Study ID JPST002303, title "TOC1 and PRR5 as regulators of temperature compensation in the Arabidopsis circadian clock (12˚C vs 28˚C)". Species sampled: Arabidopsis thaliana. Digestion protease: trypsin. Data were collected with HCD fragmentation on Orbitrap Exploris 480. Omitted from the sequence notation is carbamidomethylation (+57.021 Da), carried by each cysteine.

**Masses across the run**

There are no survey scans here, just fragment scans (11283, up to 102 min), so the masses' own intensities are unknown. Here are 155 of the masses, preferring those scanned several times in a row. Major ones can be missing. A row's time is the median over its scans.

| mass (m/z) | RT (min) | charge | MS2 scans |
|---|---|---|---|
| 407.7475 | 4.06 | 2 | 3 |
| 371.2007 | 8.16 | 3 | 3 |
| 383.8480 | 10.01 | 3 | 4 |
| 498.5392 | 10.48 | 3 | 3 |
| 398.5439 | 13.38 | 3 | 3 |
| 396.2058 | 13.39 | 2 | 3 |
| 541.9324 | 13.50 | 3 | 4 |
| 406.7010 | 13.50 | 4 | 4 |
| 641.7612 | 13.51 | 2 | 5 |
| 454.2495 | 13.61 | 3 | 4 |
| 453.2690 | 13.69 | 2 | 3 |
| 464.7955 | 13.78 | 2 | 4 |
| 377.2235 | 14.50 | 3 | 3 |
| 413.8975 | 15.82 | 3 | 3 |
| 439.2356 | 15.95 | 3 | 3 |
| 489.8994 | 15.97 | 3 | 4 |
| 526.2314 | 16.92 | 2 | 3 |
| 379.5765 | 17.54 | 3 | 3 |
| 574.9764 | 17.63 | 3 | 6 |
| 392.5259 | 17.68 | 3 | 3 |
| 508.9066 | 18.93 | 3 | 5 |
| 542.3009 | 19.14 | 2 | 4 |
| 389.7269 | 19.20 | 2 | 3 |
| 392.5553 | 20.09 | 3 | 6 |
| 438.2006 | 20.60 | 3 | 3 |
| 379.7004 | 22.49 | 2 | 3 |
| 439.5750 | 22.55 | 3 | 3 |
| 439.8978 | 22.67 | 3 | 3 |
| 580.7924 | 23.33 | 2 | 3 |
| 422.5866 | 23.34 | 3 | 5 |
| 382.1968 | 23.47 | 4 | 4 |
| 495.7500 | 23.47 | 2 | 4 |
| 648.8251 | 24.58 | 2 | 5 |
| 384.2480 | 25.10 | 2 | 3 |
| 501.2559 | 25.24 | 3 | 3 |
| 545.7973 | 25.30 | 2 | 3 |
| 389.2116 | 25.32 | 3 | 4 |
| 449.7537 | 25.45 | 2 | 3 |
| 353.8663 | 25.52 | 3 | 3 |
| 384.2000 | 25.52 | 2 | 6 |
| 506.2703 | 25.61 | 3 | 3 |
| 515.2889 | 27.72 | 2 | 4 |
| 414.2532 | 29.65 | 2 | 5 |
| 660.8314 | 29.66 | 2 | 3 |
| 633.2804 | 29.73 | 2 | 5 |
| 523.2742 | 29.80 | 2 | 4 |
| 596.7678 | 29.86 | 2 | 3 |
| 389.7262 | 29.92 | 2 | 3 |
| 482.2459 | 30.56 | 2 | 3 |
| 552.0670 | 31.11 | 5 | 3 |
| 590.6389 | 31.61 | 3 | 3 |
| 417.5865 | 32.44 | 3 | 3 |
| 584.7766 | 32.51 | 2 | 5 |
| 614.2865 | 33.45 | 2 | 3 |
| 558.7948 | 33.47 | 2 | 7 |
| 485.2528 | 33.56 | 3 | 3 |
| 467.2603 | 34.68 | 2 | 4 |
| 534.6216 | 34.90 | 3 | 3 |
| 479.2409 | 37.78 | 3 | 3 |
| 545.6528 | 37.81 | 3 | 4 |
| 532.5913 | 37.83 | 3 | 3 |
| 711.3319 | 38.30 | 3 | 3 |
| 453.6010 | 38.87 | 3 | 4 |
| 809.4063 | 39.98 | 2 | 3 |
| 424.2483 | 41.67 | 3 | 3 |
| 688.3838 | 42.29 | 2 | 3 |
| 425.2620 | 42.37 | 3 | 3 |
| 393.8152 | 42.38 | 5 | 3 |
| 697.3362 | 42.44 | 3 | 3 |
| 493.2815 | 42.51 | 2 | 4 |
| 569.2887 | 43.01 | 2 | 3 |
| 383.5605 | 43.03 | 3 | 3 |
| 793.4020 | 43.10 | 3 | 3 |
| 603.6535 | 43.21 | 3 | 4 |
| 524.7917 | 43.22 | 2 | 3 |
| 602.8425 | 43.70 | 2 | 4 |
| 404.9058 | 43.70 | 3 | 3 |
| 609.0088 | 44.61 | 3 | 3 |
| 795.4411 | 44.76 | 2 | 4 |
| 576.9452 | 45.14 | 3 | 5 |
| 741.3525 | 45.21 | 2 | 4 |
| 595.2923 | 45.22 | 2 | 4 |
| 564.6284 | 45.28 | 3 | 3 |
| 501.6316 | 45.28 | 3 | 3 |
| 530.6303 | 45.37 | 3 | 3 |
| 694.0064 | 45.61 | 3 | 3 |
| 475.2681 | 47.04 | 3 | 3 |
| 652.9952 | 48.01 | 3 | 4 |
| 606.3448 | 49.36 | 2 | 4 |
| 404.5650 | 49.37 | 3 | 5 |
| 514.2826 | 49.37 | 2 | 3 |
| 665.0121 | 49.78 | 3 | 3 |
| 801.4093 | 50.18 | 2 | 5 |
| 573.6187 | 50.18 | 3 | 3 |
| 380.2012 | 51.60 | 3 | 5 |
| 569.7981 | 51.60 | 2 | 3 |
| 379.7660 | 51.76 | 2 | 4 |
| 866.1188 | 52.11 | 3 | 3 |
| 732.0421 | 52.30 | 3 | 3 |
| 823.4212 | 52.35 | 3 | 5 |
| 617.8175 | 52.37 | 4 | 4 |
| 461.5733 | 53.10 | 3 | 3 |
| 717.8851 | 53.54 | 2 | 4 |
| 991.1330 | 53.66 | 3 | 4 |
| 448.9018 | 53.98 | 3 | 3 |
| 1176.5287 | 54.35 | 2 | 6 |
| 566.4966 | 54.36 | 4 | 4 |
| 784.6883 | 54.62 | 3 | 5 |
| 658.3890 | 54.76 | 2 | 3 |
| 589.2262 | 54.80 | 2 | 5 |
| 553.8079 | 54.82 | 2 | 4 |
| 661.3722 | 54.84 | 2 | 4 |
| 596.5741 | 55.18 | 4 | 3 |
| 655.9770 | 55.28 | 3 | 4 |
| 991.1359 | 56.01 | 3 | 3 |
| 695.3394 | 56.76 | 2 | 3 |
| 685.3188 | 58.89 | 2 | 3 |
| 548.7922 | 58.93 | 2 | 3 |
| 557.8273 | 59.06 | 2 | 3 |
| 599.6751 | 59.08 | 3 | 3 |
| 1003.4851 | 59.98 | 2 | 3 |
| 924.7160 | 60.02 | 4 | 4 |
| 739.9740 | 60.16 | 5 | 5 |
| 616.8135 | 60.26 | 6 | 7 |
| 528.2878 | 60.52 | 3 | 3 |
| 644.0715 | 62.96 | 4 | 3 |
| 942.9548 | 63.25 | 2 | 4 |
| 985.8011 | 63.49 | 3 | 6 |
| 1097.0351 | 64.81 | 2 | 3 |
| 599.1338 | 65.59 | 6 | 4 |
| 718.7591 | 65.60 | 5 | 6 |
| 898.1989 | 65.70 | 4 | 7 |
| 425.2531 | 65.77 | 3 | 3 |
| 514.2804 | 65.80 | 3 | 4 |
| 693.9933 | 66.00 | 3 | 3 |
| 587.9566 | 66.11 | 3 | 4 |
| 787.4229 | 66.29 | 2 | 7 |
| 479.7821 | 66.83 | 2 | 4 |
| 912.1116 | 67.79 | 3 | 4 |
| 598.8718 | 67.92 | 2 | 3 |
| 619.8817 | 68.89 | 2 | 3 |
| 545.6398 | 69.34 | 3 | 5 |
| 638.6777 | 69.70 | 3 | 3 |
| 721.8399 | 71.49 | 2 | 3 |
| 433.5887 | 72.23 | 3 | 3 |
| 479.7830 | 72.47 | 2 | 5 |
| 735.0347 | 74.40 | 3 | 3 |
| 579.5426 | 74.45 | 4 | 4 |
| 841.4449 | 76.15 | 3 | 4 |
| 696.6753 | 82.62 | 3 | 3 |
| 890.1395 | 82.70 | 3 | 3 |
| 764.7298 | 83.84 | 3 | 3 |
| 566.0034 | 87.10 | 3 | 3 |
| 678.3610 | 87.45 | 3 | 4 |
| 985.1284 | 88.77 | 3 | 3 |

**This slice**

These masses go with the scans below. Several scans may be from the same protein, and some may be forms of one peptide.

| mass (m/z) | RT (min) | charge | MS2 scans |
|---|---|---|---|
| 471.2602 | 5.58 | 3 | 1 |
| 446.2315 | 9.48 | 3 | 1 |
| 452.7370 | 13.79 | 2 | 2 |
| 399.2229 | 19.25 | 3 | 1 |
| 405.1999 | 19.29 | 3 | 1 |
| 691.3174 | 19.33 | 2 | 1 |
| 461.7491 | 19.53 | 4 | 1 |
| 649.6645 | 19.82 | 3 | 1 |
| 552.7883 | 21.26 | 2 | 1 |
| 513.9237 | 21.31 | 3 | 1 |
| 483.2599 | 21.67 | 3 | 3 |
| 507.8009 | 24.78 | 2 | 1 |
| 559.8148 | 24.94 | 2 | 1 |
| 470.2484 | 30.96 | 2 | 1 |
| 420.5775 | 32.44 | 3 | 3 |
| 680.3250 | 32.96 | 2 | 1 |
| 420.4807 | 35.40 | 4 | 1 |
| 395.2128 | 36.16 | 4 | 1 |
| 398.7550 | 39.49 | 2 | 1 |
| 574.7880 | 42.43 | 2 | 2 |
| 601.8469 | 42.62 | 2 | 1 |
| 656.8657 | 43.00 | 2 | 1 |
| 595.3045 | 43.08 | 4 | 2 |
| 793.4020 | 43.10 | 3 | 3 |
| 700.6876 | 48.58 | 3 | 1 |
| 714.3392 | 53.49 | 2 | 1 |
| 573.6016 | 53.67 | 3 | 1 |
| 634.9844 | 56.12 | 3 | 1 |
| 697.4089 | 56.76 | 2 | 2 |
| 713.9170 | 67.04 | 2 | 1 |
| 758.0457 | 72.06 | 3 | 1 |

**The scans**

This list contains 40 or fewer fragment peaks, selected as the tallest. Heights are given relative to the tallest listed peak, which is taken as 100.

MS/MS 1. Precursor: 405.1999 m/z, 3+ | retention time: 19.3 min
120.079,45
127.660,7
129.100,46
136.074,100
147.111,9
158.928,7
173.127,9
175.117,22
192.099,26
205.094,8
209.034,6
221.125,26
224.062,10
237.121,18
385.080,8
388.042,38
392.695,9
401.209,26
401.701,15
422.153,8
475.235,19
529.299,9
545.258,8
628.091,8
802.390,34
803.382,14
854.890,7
Sequences that fit:
* YTFGSEKPER | 99%
Source protein: Nucleoporin-like protein (At5g20200, F4K465)
Fragment ions: y1 = 175.117 | y3 = 401.209 | y4 = 529.299 | y7 = 802.390 | y7 2+ = 401.701 | y8 2+ = 475.235 | y7-H2O 2+ = 392.695 | a2 = 237.121 | internal-FG = 205.094 | imm(F) = 120.079 | imm(Y) = 136.074

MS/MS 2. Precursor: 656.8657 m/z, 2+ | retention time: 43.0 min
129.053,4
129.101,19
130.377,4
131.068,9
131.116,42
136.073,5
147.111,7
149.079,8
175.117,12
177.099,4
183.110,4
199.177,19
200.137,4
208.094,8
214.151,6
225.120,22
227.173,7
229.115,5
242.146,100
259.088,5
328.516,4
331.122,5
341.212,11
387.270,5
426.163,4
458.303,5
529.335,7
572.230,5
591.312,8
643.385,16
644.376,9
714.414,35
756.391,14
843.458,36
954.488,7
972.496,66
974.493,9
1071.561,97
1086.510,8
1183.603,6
Sequences that fit:
* LQVEEANAAVIR | 99%
Source protein: Myosin-17 (XI-K, F4K5J1)
Fragment ions: y1 = 175.117 | y3 = 387.270 | y4 = 458.303 | y5 = 529.335 | y6 = 643.385 | y7 = 714.414 | y8 = 843.458 | y9 = 972.496 | y10 = 1071.561 | b2 = 242.146 | b3 = 341.212 | y9-H2O = 954.488 | y11-H2O 2+ = 591.312 | b2-NH3 = 225.120 | a2 = 214.151 | internal-VE = 229.115 | internal-EE = 259.088

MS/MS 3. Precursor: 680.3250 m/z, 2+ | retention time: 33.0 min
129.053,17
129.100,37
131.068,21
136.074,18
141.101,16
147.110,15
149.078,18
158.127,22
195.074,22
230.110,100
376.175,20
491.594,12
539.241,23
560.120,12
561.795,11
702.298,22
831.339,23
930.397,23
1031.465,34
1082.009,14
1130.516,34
Sequences that fit:
* TQVTVEYYNDK | 99%
Source protein: S-adenosylmethionine synthase 1 (SAM1, P23686)
Fragment ions: y1 = 147.110 | y3 = 376.175 | y4 = 539.241 | y5 = 702.298 | y6 = 831.339 | y7 = 930.397 | y8 = 1031.465 | y9 = 1130.516 | b2 = 230.110 | y1-H2O = 129.100 | imm(Y) = 136.074

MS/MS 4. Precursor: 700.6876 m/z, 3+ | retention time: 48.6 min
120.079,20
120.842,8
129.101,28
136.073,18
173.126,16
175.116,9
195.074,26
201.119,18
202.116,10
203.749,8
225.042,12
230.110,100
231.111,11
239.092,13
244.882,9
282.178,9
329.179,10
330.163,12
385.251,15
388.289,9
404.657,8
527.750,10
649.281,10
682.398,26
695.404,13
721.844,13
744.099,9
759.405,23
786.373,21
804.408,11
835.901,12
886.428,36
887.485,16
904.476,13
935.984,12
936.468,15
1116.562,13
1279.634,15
Relative to scan 3, this peptide measures about 740.41 Da heavier. The peaks in common include that scan's b2. Shifted by that mass: scan 3's y3 to 1116.562 (y10 here), y4 to 1279.634 (y11 here).
Sequences that fit:
* TQVTVEYYNDKGAM[Oxidation]VPIR | 99%
Source protein: S-adenosylmethionine synthase 1 (SAM1, P23686)
Fragment ions: y1 = 175.116 | y3 = 385.251 | y7 = 759.405 | y8 = 887.485 | y10 = 1116.562 | y11 = 1279.634 | y12 2+ = 721.844 | y13 2+ = 786.373 | y14 2+ = 835.901 | y15 2+ = 886.428 | b2 = 230.110 | b3 = 329.179 | a2 = 202.116 | internal-VT-CO = 173.126 | internal-VT = 201.119 | internal-TVE = 330.163 | imm(Y) = 136.073 | b2 iso1 = 231.111

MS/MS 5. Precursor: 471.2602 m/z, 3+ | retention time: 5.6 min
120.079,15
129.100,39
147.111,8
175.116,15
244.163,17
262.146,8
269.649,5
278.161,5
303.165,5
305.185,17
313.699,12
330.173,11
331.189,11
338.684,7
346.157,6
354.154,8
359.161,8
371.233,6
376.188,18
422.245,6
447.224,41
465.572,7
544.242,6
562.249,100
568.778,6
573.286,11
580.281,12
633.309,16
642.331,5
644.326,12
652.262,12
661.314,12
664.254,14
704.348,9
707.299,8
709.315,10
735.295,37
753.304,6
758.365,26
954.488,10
Sequences that fit:
* KGGKSPVNANQSPK | 99%
Source protein: Histone deacetylase HDT2 (HDT2, Q56WH4)
Fragment ions: y1 = 147.111 | y2 = 244.163 | y3 = 331.189 | y5 = 573.286 | y6 = 644.326 | y7 = 758.365 | y9 = 954.488 | y13 2+ = 642.331 | b4 = 371.233 | b6 2+ = 278.161 | y1-H2O = 129.100 | b6-NH3 2+ = 269.649 | parent-NH3 3+ = 465.572

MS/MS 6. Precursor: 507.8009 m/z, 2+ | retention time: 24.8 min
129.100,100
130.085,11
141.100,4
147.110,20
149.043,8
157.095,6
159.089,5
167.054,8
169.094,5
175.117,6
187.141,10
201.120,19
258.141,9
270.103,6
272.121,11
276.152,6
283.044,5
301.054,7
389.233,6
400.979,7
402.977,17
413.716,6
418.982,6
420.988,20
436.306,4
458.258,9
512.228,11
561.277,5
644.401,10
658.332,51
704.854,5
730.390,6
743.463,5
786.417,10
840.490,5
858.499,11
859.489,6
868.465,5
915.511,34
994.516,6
Sequences that fit:
* VGDVVRLEK | 99%
Source protein: Small ribosomal subunit protein uS17c (RPS17, P16180)
Fragment ions: y1 = 147.110 | y2 = 276.152 | y3 = 389.233 | y5 = 644.401 | y6 = 743.463 | y7 = 858.499 | y8 = 915.511 | y8 2+ = 458.258 | b2 = 157.095 | b3 = 272.121 | b8 = 868.465 | y1-NH3 = 130.085 | y2-H2O = 258.141 | y7-H2O = 840.490 | a2 = 129.100

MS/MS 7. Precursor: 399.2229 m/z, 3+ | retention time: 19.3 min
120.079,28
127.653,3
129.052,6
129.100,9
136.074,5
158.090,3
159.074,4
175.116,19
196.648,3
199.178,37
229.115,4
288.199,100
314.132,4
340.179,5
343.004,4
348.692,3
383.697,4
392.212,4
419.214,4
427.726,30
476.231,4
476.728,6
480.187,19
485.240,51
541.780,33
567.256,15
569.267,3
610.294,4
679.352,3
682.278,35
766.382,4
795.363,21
Sequences that fit:
* LLDASHRDLR | 99%
Source protein: Glyceraldehyde-3-phosphate dehydrogenase GAPB, chloroplastic (GAPB, P25857) (or a close relative)
Fragment ions: y1 = 175.116 | y2 = 288.199 | y5 2+ = 348.692 | y6 2+ = 392.212 | y7 2+ = 427.726 | y8 2+ = 485.240 | y9 2+ = 541.780 | y1-NH3 = 158.090 | y5-NH3 = 679.352 | y5-NH3 2+ = 340.179 | y6-NH3 = 766.382 | y6-NH3 2+ = 383.697 | y7-NH3 2+ = 419.214 | y8-H2O 2+ = 476.231 | y8-NH3 2+ = 476.728 | a2 = 199.178 | internal-AS = 159.074 | internal-LD = 229.115

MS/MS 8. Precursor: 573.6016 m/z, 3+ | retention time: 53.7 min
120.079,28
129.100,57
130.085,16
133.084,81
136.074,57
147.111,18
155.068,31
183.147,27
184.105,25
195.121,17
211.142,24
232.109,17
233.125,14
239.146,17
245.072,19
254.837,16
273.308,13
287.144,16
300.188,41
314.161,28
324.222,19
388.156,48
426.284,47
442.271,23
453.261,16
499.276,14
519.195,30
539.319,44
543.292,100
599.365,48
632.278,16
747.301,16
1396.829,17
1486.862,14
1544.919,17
Sequences that fit:
* SYHMIDEDEPLLEK | 98%
Source protein: Nucleosome assembly protein 1;1 (NAP1;1, Q9SZI2)
Fragment ions: y1 = 147.111 | y3 2+ = 195.121 | y5 = 599.365 | y5 2+ = 300.188 | b3 = 388.156 | b4 = 519.195 | b5 = 632.278 | b6 = 747.301 | y1-H2O = 129.100 | y1-NH3 = 130.085 | internal-PLL = 324.222 | internal-EPLL = 453.261 | imm(Y) = 136.074

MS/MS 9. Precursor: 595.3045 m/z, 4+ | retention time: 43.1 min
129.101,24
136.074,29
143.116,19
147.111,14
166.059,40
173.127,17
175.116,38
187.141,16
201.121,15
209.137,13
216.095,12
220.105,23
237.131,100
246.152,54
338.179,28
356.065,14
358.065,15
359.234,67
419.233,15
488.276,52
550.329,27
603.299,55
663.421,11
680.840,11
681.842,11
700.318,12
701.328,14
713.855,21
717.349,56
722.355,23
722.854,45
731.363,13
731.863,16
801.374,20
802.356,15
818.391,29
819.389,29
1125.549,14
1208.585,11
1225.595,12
Sequences that fit:
* VHTVLISTQHDETVTNDEIAR | 99%
Source protein: S-adenosylmethionine synthase 1 (SAM1, P23686) (or a close relative)
Fragment ions: y1 = 175.116 | y2 = 246.152 | y3 = 359.234 | y4 = 488.276 | y5 = 603.299 | y6 = 717.349 | y7 = 818.391 | y12 2+ = 700.318 | b2 = 237.131 | b3 = 338.179 | b5 = 550.329 | b6 = 663.421 | b12 2+ = 680.840 | b13 2+ = 731.363 | y7-NH3 = 801.374 | b4-H2O = 419.233 | b13-H2O 2+ = 722.355 | b13-NH3 2+ = 722.854 | a2 = 209.137 | internal-TV-CO = 173.127 | internal-TV = 201.121 | internal-TN = 216.095 | b13 2+ iso1 = 731.863 | y7 iso1 = 819.389

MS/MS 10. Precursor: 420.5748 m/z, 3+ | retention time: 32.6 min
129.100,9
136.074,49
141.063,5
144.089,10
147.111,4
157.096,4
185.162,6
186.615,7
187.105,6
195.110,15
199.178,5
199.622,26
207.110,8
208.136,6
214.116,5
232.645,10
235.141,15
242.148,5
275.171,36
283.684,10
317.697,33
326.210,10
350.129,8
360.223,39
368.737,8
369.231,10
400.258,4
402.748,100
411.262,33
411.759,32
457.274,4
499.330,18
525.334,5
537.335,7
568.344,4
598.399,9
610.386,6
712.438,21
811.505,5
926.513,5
Sequences that fit:
* VYADVNVVRPK | 99%
Source protein: Casein kinase II subunit alpha-4, chloroplastic (CKA4, O64816)
Fragment ions: y1 = 147.111 | y3 = 400.258 | y4 = 499.330 | y5 = 598.399 | y6 = 712.438 | y7 = 811.505 | y1-H2O = 129.100 | a2 = 235.141 | internal-YAD = 350.129 | imm(Y) = 136.074

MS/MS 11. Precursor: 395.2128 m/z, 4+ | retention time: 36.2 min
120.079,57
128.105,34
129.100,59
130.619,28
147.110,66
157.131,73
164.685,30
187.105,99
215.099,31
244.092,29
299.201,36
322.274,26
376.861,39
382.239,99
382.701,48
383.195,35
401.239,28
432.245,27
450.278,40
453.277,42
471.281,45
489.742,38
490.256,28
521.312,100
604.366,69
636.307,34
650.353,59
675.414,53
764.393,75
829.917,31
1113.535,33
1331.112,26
Sequences that fit:
* KGLTAEDVNEAFRK | 90%
Source protein: Glyceraldehyde-3-phosphate dehydrogenase GAPB, chloroplastic (GAPB, P25857)
Fragment ions: y1 = 147.110 | y3 = 450.278 | y4 = 521.312 | y5 = 650.353 | y6 = 764.393 | y6 2+ = 382.701 | y8 2+ = 489.742 | b3 = 299.201 | b5 = 471.281 | y1-H2O = 129.100 | b4-H2O = 382.239 | b5-H2O = 453.277 | internal-DV-CO = 187.105 | internal-DV = 215.099 | internal-NE = 244.092 | imm(F) = 120.079

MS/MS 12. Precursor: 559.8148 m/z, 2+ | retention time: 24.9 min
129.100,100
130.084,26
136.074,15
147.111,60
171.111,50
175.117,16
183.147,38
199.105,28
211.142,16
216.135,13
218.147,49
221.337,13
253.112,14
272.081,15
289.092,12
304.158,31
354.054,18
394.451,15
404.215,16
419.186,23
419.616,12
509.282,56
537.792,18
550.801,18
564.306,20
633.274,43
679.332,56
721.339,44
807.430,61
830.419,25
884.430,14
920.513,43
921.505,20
Sequences that fit:
* TPLKDGFAAAK | 99%
Source protein: Probable ribose-5-phosphate isomerase 3, chloroplastic (RPI3, Q9S726)
Fragment ions: y1 = 147.111 | y2 = 218.147 | y6 = 564.306 | y7 = 679.332 | y8 = 807.430 | y8 2+ = 404.215 | y9 = 920.513 | y10 2+ = 509.282 | b2 = 199.105 | y1-H2O = 129.100 | y1-NH3 = 130.084 | b9-NH3 = 884.430 | a2 = 171.111 | parent-H2O 2+ = 550.801 | internal-PL-CO = 183.147 | internal-PL = 211.142

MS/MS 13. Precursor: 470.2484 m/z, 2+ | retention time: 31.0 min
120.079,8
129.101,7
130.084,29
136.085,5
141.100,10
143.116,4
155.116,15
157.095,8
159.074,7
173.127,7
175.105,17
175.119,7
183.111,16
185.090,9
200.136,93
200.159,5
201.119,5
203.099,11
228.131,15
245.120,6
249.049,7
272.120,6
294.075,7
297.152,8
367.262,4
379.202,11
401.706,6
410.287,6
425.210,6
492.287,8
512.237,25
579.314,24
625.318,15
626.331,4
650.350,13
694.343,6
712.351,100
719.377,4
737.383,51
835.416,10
Sequences that fit:
* TTSASLFGR | 99%
Source protein: Myosin-17 (XI-K, F4K5J1)
Fragment ions: y3 = 379.202 | y4 = 492.287 | y5 = 579.314 | y6 = 650.350 | y7 = 737.383 | b2 = 203.099 | y7-H2O = 719.377 | b2-H2O = 185.090 | b3-H2O = 272.120 | a2 = 175.105 | imm(F) = 120.079

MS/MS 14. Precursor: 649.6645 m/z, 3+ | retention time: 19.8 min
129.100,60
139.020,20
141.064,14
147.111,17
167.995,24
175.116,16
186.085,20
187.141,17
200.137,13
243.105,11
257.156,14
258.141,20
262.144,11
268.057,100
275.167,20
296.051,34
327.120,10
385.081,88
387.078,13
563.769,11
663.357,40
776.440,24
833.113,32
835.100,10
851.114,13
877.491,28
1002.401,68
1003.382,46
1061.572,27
Sequences that fit:
* ANGENSAKNPSTISTTVQK | 90%
Source protein: TSA1-like protein (NAI2, Q9LSB4)
Fragment ions: y1 = 147.111 | y2 = 275.167 | y6 = 663.357 | y7 = 776.440 | y8 = 877.491 | y10 = 1061.572 | b2 = 186.085 | b3 = 243.105 | y1-H2O = 129.100 | y2-H2O = 257.156 | y2-NH3 = 258.141

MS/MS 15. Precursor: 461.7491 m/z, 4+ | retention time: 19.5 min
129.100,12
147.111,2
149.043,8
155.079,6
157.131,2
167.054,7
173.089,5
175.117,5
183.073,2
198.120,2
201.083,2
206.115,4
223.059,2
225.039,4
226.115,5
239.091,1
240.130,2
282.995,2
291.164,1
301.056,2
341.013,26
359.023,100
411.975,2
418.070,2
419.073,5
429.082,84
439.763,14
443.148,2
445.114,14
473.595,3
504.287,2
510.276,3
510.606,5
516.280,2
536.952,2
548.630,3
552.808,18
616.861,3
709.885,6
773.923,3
Sequences that fit:
* EAPQGEKPEPVRTHLR | 99%
Source protein: Small ribosomal subunit protein uS19u (RPS15A, Q08112)
Fragment ions: y1 = 175.117 | y7 2+ = 439.763 | y8 2+ = 504.287 | y9 2+ = 552.808 | y10 2+ = 616.861 | y12 2+ = 709.885 | y12 3+ = 473.595 | y13 2+ = 773.923 | y13 3+ = 516.280 | y14 3+ = 548.630 | b2 = 201.083 | b2-H2O = 183.073 | a2 = 173.089

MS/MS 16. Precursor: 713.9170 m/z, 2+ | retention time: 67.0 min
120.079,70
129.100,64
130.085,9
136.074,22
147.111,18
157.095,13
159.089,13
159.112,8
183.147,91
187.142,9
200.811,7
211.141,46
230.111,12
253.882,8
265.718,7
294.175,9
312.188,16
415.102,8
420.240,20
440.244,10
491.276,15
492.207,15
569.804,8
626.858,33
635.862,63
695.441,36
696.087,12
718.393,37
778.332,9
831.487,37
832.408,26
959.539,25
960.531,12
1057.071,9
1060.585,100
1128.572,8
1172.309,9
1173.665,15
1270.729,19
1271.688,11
Sequences that fit:
* GVPLTQLNLASSVK | 99%
Source protein: Oxalate--CoA ligase (AAE3, Q9SMT7)
Fragment ions: y1 = 147.111 | y4 = 420.240 | y5 = 491.276 | y7 = 718.393 | y8 = 831.487 | y9 = 959.539 | y10 = 1060.585 | y11 = 1173.665 | y12 = 1270.729 | y12 2+ = 635.862 | b2 = 157.095 | y1-NH3 = 130.085 | y12-H2O 2+ = 626.858 | a2 = 129.100 | internal-PL-CO = 183.147 | internal-PL = 211.141 | internal-TQ = 230.111 | internal-PLT-H2O = 294.175 | internal-PLT = 312.188 | internal-PLTQ = 440.244

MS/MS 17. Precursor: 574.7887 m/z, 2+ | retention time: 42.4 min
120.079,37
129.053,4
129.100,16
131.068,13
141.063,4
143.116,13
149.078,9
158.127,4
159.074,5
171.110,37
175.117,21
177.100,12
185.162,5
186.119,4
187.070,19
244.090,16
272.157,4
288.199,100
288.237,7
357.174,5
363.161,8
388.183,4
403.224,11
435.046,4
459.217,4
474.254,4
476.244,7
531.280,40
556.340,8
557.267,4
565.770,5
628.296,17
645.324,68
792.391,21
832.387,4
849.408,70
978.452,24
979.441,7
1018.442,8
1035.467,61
Sequences that fit:
* LGEGFNGADLR | 99%
Source protein: 26S proteasome regulatory subunit S10B homolog B (RPT4B, Q9MAK9)
Fragment ions: y1 = 175.117 | y2 = 288.199 | y3 = 403.224 | y4 = 474.254 | y5 = 531.280 | y6 = 645.324 | y7 = 792.391 | y8 = 849.408 | y9 = 978.452 | y10 = 1035.467 | b2 = 171.110 | b4 = 357.174 | y6-NH3 = 628.296 | y7-NH3 2+ = 388.183 | y8-NH3 = 832.387 | y10-NH3 = 1018.442 | a2 = 143.116 | a3 = 272.157 | parent-H2O 2+ = 565.770 | internal-GE-CO = 159.074 | internal-GE = 187.070 | internal-GEG = 244.090 | imm(F) = 120.079

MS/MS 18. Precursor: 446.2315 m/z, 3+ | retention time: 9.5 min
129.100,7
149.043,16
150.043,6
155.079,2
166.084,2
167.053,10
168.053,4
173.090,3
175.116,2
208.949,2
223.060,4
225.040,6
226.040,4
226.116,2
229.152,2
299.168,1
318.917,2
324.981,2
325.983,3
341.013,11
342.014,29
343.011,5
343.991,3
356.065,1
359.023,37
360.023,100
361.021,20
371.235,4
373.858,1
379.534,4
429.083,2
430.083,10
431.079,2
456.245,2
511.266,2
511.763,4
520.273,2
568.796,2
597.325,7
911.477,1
Relative to scan 15, the neutral mass is about 507.29 Da lighter. Recurring here: scan 15's y1. Shifted by that mass, divided by the ion's charge: scan 15's y9 2+ to 299.168 (y5 2+ here), y12 2+ to 456.245 (y8 2+ here), y13 2+ to 520.273 (y9 2+ here), y14 3+ to 379.534 (y10 3+ here).
Sequences that fit:
* EAPQGEKPEPVR | 90%
Source protein: Small ribosomal subunit protein uS19u (RPS15A, Q08112)
Fragment ions: y1 = 175.116 | y3 = 371.235 | y5 = 597.325 | y5 2+ = 299.168 | y8 = 911.477 | y8 2+ = 456.245 | y9 2+ = 520.273 | y10 2+ = 568.796 | y10 3+ = 379.534 | y9-H2O 2+ = 511.266 | y9-NH3 2+ = 511.763 | a2 = 173.090

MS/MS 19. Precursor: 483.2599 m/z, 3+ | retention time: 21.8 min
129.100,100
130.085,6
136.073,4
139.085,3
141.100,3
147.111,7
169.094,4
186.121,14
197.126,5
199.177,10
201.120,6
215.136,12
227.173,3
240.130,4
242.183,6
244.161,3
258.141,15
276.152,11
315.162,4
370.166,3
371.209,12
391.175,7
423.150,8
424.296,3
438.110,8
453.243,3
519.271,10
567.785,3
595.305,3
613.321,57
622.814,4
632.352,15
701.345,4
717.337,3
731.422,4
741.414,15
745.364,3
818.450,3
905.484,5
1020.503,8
Sequences that fit:
* GKEIDSSVLKDEK | 99%
Source protein: Myosin-17 (XI-K, F4K5J1)
Fragment ions: y1 = 147.111 | y2 = 276.152 | y3 = 391.175 | y4 = 519.271 | y5 = 632.352 | y6 = 731.422 | y7 = 818.450 | y8 = 905.484 | y8 2+ = 453.243 | y9 = 1020.503 | b2 = 186.121 | b3 = 315.162 | b7 = 717.337 | y1-H2O = 129.100 | y1-NH3 = 130.085 | y2-H2O = 258.141 | y11-H2O 2+ = 622.814 | b2-NH3 = 169.094

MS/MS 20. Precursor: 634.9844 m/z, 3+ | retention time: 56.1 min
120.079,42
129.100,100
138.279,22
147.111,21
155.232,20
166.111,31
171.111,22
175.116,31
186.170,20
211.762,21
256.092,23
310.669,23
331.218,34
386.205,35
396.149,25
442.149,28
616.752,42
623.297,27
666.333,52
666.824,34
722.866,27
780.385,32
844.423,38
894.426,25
Sequences that fit:
* QSGADISISCIPIDDRR | 90%
Source protein: Glucose-1-phosphate adenylyltransferase large subunit 1, chloroplastic (ADG2, P55229)
Fragment ions: y1 = 175.116 | y2 = 331.218 | y2 2+ = 166.111 | y6 2+ = 386.205 | y11 2+ = 666.333 | y12 2+ = 722.866 | y13 2+ = 780.385 | y15 2+ = 844.423 | b3-NH3 = 256.092 | b5-NH3 = 442.149

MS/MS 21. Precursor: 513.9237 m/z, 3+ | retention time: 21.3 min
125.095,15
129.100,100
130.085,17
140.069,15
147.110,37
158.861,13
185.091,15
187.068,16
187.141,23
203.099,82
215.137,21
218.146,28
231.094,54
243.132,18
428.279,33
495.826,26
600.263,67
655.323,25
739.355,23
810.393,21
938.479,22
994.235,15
Sequences that fit:
* TELEEAKTQEYAK | 90%
Source protein: Myosin-17 (XI-K, F4K5J1)
Fragment ions: y1 = 147.110 | y2 = 218.146 | y6 = 739.355 | y8 = 938.479 | y11 2+ = 655.323 | b2 = 231.094 | y1-H2O = 129.100 | y1-NH3 = 130.085 | a2 = 203.099 | internal-EL-CO = 215.137 | internal-EL = 243.132

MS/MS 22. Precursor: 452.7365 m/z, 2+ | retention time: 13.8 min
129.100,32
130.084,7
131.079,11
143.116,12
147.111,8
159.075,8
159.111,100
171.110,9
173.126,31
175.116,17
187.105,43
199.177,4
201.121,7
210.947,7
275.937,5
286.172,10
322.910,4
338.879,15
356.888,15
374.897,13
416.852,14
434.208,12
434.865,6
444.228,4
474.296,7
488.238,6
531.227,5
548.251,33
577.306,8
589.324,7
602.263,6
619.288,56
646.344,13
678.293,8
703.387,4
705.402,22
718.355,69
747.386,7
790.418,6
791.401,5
Sequences that fit:
* SVVANGMAR | 99%
Source protein: S-adenosylmethionine synthase 1 (SAM1, P23686) (or a close relative)
Fragment ions: y1 = 175.116 | y4 = 434.208 | y5 = 548.251 | y6 = 619.288 | y7 = 718.355 | b2 = 187.105 | b3 = 286.172 | y5-NH3 = 531.227 | y6-NH3 = 602.263 | a2 = 159.111 | internal-VA-CO = 143.116 | internal-VA = 171.110

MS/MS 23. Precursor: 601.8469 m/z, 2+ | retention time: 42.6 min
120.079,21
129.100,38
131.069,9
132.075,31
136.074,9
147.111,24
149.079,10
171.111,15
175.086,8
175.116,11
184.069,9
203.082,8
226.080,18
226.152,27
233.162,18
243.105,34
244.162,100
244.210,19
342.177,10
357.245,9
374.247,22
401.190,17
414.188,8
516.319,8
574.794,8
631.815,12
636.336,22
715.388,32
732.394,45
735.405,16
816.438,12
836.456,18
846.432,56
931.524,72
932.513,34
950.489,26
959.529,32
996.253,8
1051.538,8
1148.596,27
Sequences that fit:
* RVFITDNLPK | 90%
Source protein: Oxalate--CoA ligase (AAE3, Q9SMT7)
Fragment ions: y1 = 147.111 | y2 = 244.162 | y3 = 357.245 | b4 = 516.319 | b6 = 732.394 | b7 = 846.432 | y1-H2O = 129.100 | y2-H2O = 226.152 | imm(F) = 120.079

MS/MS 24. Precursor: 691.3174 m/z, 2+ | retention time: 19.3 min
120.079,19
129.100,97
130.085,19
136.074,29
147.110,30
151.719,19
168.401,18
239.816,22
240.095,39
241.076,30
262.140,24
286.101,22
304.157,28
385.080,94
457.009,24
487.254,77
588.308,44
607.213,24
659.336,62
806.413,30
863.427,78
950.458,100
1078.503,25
Sequences that fit:
* SSEQSGFATPQSR | 99%
Source protein: Nucleoporin-like protein (At5g20200, F4K465)
Fragment ions: y4 = 487.254 | y5 = 588.308 | y6 = 659.336 | y7 = 806.413 | y8 = 863.427 | y9 = 950.458 | y10 = 1078.503 | b3-H2O = 286.101 | imm(F) = 120.079

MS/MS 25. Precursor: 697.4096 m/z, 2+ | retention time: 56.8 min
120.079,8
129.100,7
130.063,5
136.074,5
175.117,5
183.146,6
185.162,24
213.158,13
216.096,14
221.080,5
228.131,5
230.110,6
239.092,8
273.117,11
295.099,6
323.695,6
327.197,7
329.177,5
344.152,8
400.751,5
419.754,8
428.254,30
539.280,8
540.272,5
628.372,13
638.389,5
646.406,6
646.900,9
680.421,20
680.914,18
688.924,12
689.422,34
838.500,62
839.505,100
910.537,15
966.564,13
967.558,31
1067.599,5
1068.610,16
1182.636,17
Sequences that fit:
* VLNTGAPITVPVGR | 99%
Source protein: ATP synthase subunit beta-1, mitochondrial (At5g08670, P83483) (or a close relative)
Fragment ions: y1 = 175.117 | y6 = 628.372 | y8 = 838.500 | y8 2+ = 419.754 | y11 = 1067.599 | b2 = 213.158 | b3 = 327.197 | b4 = 428.254 | b10 = 966.564 | b6-NH3 = 539.280 | a2 = 185.162 | internal-TGA = 230.110 | internal-NTG = 273.117 | internal-LNT = 329.177 | internal-NTGA = 344.152

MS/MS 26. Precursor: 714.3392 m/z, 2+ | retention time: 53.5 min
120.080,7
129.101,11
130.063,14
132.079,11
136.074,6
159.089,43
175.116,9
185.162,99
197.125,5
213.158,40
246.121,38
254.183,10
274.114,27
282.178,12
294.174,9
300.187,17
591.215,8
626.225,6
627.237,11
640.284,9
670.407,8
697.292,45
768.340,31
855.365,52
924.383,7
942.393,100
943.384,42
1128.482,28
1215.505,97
Sequences that fit:
* VISWSSAGTCGFR | 99%
Source protein: Small ribosomal subunit protein uS11c (rps11, P56802)
Fragment ions: y1 = 175.116 | y5 = 640.284 | y6 = 697.292 | y7 = 768.340 | y8 = 855.365 | y9 = 942.393 | y10 = 1128.482 | y11 = 1215.505 | b2 = 213.158 | b3 = 300.187 | y9-H2O = 924.383 | b3-H2O = 282.178 | a2 = 185.162 | internal-SW-CO = 246.121 | internal-SW = 274.114 | imm(F) = 120.080 | imm(W) = 159.089

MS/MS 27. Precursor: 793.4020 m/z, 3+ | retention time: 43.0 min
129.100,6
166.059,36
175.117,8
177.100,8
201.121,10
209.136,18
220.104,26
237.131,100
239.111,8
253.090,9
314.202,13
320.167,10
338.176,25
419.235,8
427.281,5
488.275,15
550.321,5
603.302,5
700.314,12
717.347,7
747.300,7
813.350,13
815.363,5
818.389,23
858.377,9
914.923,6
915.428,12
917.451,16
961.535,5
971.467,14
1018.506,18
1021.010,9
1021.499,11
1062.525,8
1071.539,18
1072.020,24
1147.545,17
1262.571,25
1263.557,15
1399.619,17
The same neutral mass as scan 9, in a different charge state and at about the same time. The peaks in common include scan 9's b3, b5, y1, y4, y5, y6, y7 and y12 2+.
Sequences that fit:
* VHTVLISTQHDETVTNDEIAR | 99%
Source protein: S-adenosylmethionine synthase 1 (SAM1, P23686) (or a close relative)
Fragment ions: y1 = 175.117 | y4 = 488.275 | y5 = 603.302 | y6 = 717.347 | y7 = 818.389 | y8 = 917.451 | y9 = 1018.506 | y10 = 1147.545 | y11 = 1262.571 | y12 = 1399.619 | y12 2+ = 700.314 | y15 2+ = 858.377 | y16 2+ = 914.923 | y17 2+ = 971.467 | y18 2+ = 1021.010 | y19 2+ = 1071.539 | b2 = 237.131 | b3 = 338.176 | b5 = 550.321 | y19-H2O 2+ = 1062.525 | b3-H2O = 320.167 | b4-H2O = 419.235 | b9-H2O = 961.535 | a2 = 209.136 | internal-TV = 201.121 | internal-HT = 239.111 | internal-HD = 253.090 | internal-TVL = 314.202 | y16 2+ iso1 = 915.428

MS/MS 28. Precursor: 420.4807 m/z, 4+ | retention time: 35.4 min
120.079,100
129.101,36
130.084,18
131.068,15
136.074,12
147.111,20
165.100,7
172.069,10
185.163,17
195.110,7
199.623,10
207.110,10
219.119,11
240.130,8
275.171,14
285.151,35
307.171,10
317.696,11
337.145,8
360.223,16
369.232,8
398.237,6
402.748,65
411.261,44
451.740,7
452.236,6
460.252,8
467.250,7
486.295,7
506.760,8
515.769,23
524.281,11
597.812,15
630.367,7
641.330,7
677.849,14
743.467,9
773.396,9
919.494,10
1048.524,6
Sequences that fit:
* IGNLSFQNYRPNKK | 99%
Source protein: Cytochrome f (petA, P56771)
Fragment ions: y1 = 147.111 | y4 = 486.295 | y7 = 919.494 | y7 2+ = 460.252 | y7 3+ = 307.171 | y8 2+ = 524.281 | y9 2+ = 597.812 | y10 2+ = 641.330 | b3 = 285.151 | b4 = 398.237 | y1-H2O = 129.101 | y1-NH3 = 130.084 | y7-NH3 2+ = 451.740 | y8-NH3 2+ = 515.769 | b5-H2O = 467.250 | internal-GN = 172.069 | imm(F) = 120.079 | imm(Y) = 136.074

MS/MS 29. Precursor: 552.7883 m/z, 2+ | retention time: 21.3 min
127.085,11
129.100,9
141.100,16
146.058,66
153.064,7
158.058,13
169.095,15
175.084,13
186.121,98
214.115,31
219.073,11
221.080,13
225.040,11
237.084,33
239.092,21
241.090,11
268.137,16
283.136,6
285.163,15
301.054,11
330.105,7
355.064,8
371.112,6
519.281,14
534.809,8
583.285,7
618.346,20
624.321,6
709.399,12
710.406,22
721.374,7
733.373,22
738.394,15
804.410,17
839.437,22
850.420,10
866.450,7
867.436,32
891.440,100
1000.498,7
Sequences that fit:
* NVSADVAATTR | 99%
Source protein: Triosephosphate isomerase, cytosolic (CTIMC, P48491)
Fragment ions: y5 = 519.281 | y6 = 618.346 | y7 = 733.373 | y8 = 804.410 | y9 = 891.440 | b2 = 214.115 | b3-H2O = 283.136 | a2 = 186.121

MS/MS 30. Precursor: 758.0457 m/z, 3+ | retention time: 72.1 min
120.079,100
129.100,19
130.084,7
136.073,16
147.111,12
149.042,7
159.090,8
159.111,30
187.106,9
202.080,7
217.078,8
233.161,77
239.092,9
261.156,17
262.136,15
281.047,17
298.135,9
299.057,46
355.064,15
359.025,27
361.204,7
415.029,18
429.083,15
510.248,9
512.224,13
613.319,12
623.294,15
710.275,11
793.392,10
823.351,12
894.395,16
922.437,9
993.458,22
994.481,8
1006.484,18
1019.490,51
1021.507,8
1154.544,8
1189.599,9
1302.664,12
Sequences that fit:
* FINSENQHLAVPEAVDFVDK | 90%
Source protein: Casein kinase II subunit alpha-4, chloroplastic (CKA4, O64816)
Fragment ions: y1 = 147.111 | y2 = 262.136 | y3 = 361.204 | y5 = 623.294 | y7 = 793.392 | y8 = 922.437 | y9 = 1019.490 | y9 2+ = 510.248 | y11 = 1189.599 | y12 = 1302.664 | y18 2+ = 1006.484 | b2 = 261.156 | b10 = 1154.544 | y1-H2O = 129.100 | y1-NH3 = 130.084 | a2 = 233.161 | internal-NS = 202.080 | internal-SE = 217.078 | internal-PEA = 298.135 | internal-PEAVD = 512.224 | imm(F) = 120.079

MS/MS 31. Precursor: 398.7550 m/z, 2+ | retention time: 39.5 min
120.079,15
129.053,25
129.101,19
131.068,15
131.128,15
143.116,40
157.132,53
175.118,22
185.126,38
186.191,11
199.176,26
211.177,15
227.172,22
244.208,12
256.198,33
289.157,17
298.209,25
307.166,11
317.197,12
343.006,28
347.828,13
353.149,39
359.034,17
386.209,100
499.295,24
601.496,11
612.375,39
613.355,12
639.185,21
Sequences that fit:
* ALLLPGGR | 98%
Source protein: GTP-binding protein OBGC, chloroplastic (OBGL, Q8L7L0) (or a close relative)
Fragment ions: y1 = 175.118 | y3 = 289.157 | y4 = 386.209 | y5 = 499.295 | y6 = 612.375 | b2 = 185.126 | b3 = 298.209 | a2 = 157.132 | internal-LL-CO = 199.176 | internal-LL = 227.172

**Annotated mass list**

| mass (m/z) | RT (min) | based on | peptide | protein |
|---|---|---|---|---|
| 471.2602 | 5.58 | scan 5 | KGGKSPVNANQSPK | HDT2 |
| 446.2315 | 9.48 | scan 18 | EAPQGEKPEPVR | RPS15A |
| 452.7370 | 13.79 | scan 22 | SVVANGMAR | SAM1 (or a close relative) |
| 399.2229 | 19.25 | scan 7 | LLDASHRDLR | GAPB (or a close relative) |
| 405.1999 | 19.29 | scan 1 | YTFGSEKPER | Nucleoporin-like protein (F4K465) |
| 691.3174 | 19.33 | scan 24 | SSEQSGFATPQSR | Nucleoporin-like protein (F4K465) |
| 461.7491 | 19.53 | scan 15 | EAPQGEKPEPVRTHLR | RPS15A |
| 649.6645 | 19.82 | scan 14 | ANGENSAKNPSTISTTVQK | NAI2 |
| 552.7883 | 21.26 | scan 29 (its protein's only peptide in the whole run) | NVSADVAATTR | CTIMC (rests on one peptide) |
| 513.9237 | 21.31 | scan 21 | TELEEAKTQEYAK | XI-K |
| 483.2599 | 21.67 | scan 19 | GKEIDSSVLKDEK | XI-K |
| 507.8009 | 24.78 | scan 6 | VGDVVRLEK | RPS17 |
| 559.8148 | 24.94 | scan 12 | TPLKDGFAAAK | RPI3 |
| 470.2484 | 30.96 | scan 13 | TTSASLFGR | XI-K |
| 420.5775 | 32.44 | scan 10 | VYADVNVVRPK | CKA4 |
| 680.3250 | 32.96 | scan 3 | TQVTVEYYNDK | SAM1 |
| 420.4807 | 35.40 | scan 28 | IGNLSFQNYRPNKK | petA |
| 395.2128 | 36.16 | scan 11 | KGLTAEDVNEAFRK | GAPB |
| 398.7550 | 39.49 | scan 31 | ALLLPGGR | OBGL (or a close relative) |
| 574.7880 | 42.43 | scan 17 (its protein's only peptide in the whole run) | LGEGFNGADLR | RPT4B (rests on one peptide) |
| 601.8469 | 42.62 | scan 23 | RVFITDNLPK | AAE3 |
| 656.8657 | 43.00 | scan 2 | LQVEEANAAVIR | XI-K |
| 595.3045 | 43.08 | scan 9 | VHTVLISTQHDETVTNDEIAR | SAM1 (or a close relative) |
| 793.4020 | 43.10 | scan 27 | VHTVLISTQHDETVTNDEIAR | SAM1 (or a close relative) |
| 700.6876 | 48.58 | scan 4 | TQVTVEYYNDKGAM[Oxidation]VPIR | SAM1 |
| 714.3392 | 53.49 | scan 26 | VISWSSAGTCGFR | rps11 |
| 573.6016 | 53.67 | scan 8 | SYHMIDEDEPLLEK | NAP1;1 |
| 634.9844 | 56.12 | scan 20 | QSGADISISCIPIDDRR | ADG2 |
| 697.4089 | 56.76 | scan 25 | VLNTGAPITVPVGR | At5g08670 (or a close relative) |
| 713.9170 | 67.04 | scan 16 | GVPLTQLNLASSVK | AAE3 |
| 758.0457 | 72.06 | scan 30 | FINSENQHLAVPEAVDFVDK | CKA4 |

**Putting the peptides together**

- Scans 1 and 24: 2 peptides of Nucleoporin-like protein (At5g20200, F4K465). These scans cover residues 312-324 and 740-749 of its 762 residues.
- Scans 2, 13, 19 and 21: 4 peptides of Myosin-17 (XI-K, F4K5J1). These scans cover residues 337-349, 913-925, 935-946 and 1211-1219 of its 1531 residues.
- Scans 3, 4, 9, 22 and 27: 4 peptides of S-adenosylmethionine synthase 1 (SAM1, P23686). These scans cover residues 170-208 and 292-300 of its 393 residues. 2 of the peptides could also come from a close relative.
- Scans 7 and 11: 2 peptides of Glyceraldehyde-3-phosphate dehydrogenase GAPB, chloroplastic (GAPB, P25857). These scans cover residues 270-279 and 334-347 of its 447 residues. 1 of the peptides could also come from a close relative.
- Scans 10 and 30: 2 peptides of Casein kinase II subunit alpha-4, chloroplastic (CKA4, O64816). These scans cover residues 104-114 and 377-396 of its 432 residues.
- Scans 15 and 18: 2 peptides of Small ribosomal subunit protein uS19u (RPS15A, Q08112). These scans cover residues 73-88 of its 152 residues.
- Scans 16 and 23: 2 peptides of Oxalate--CoA ligase (AAE3, Q9SMT7). These scans cover residues 179-192 and 486-495 of its 514 residues.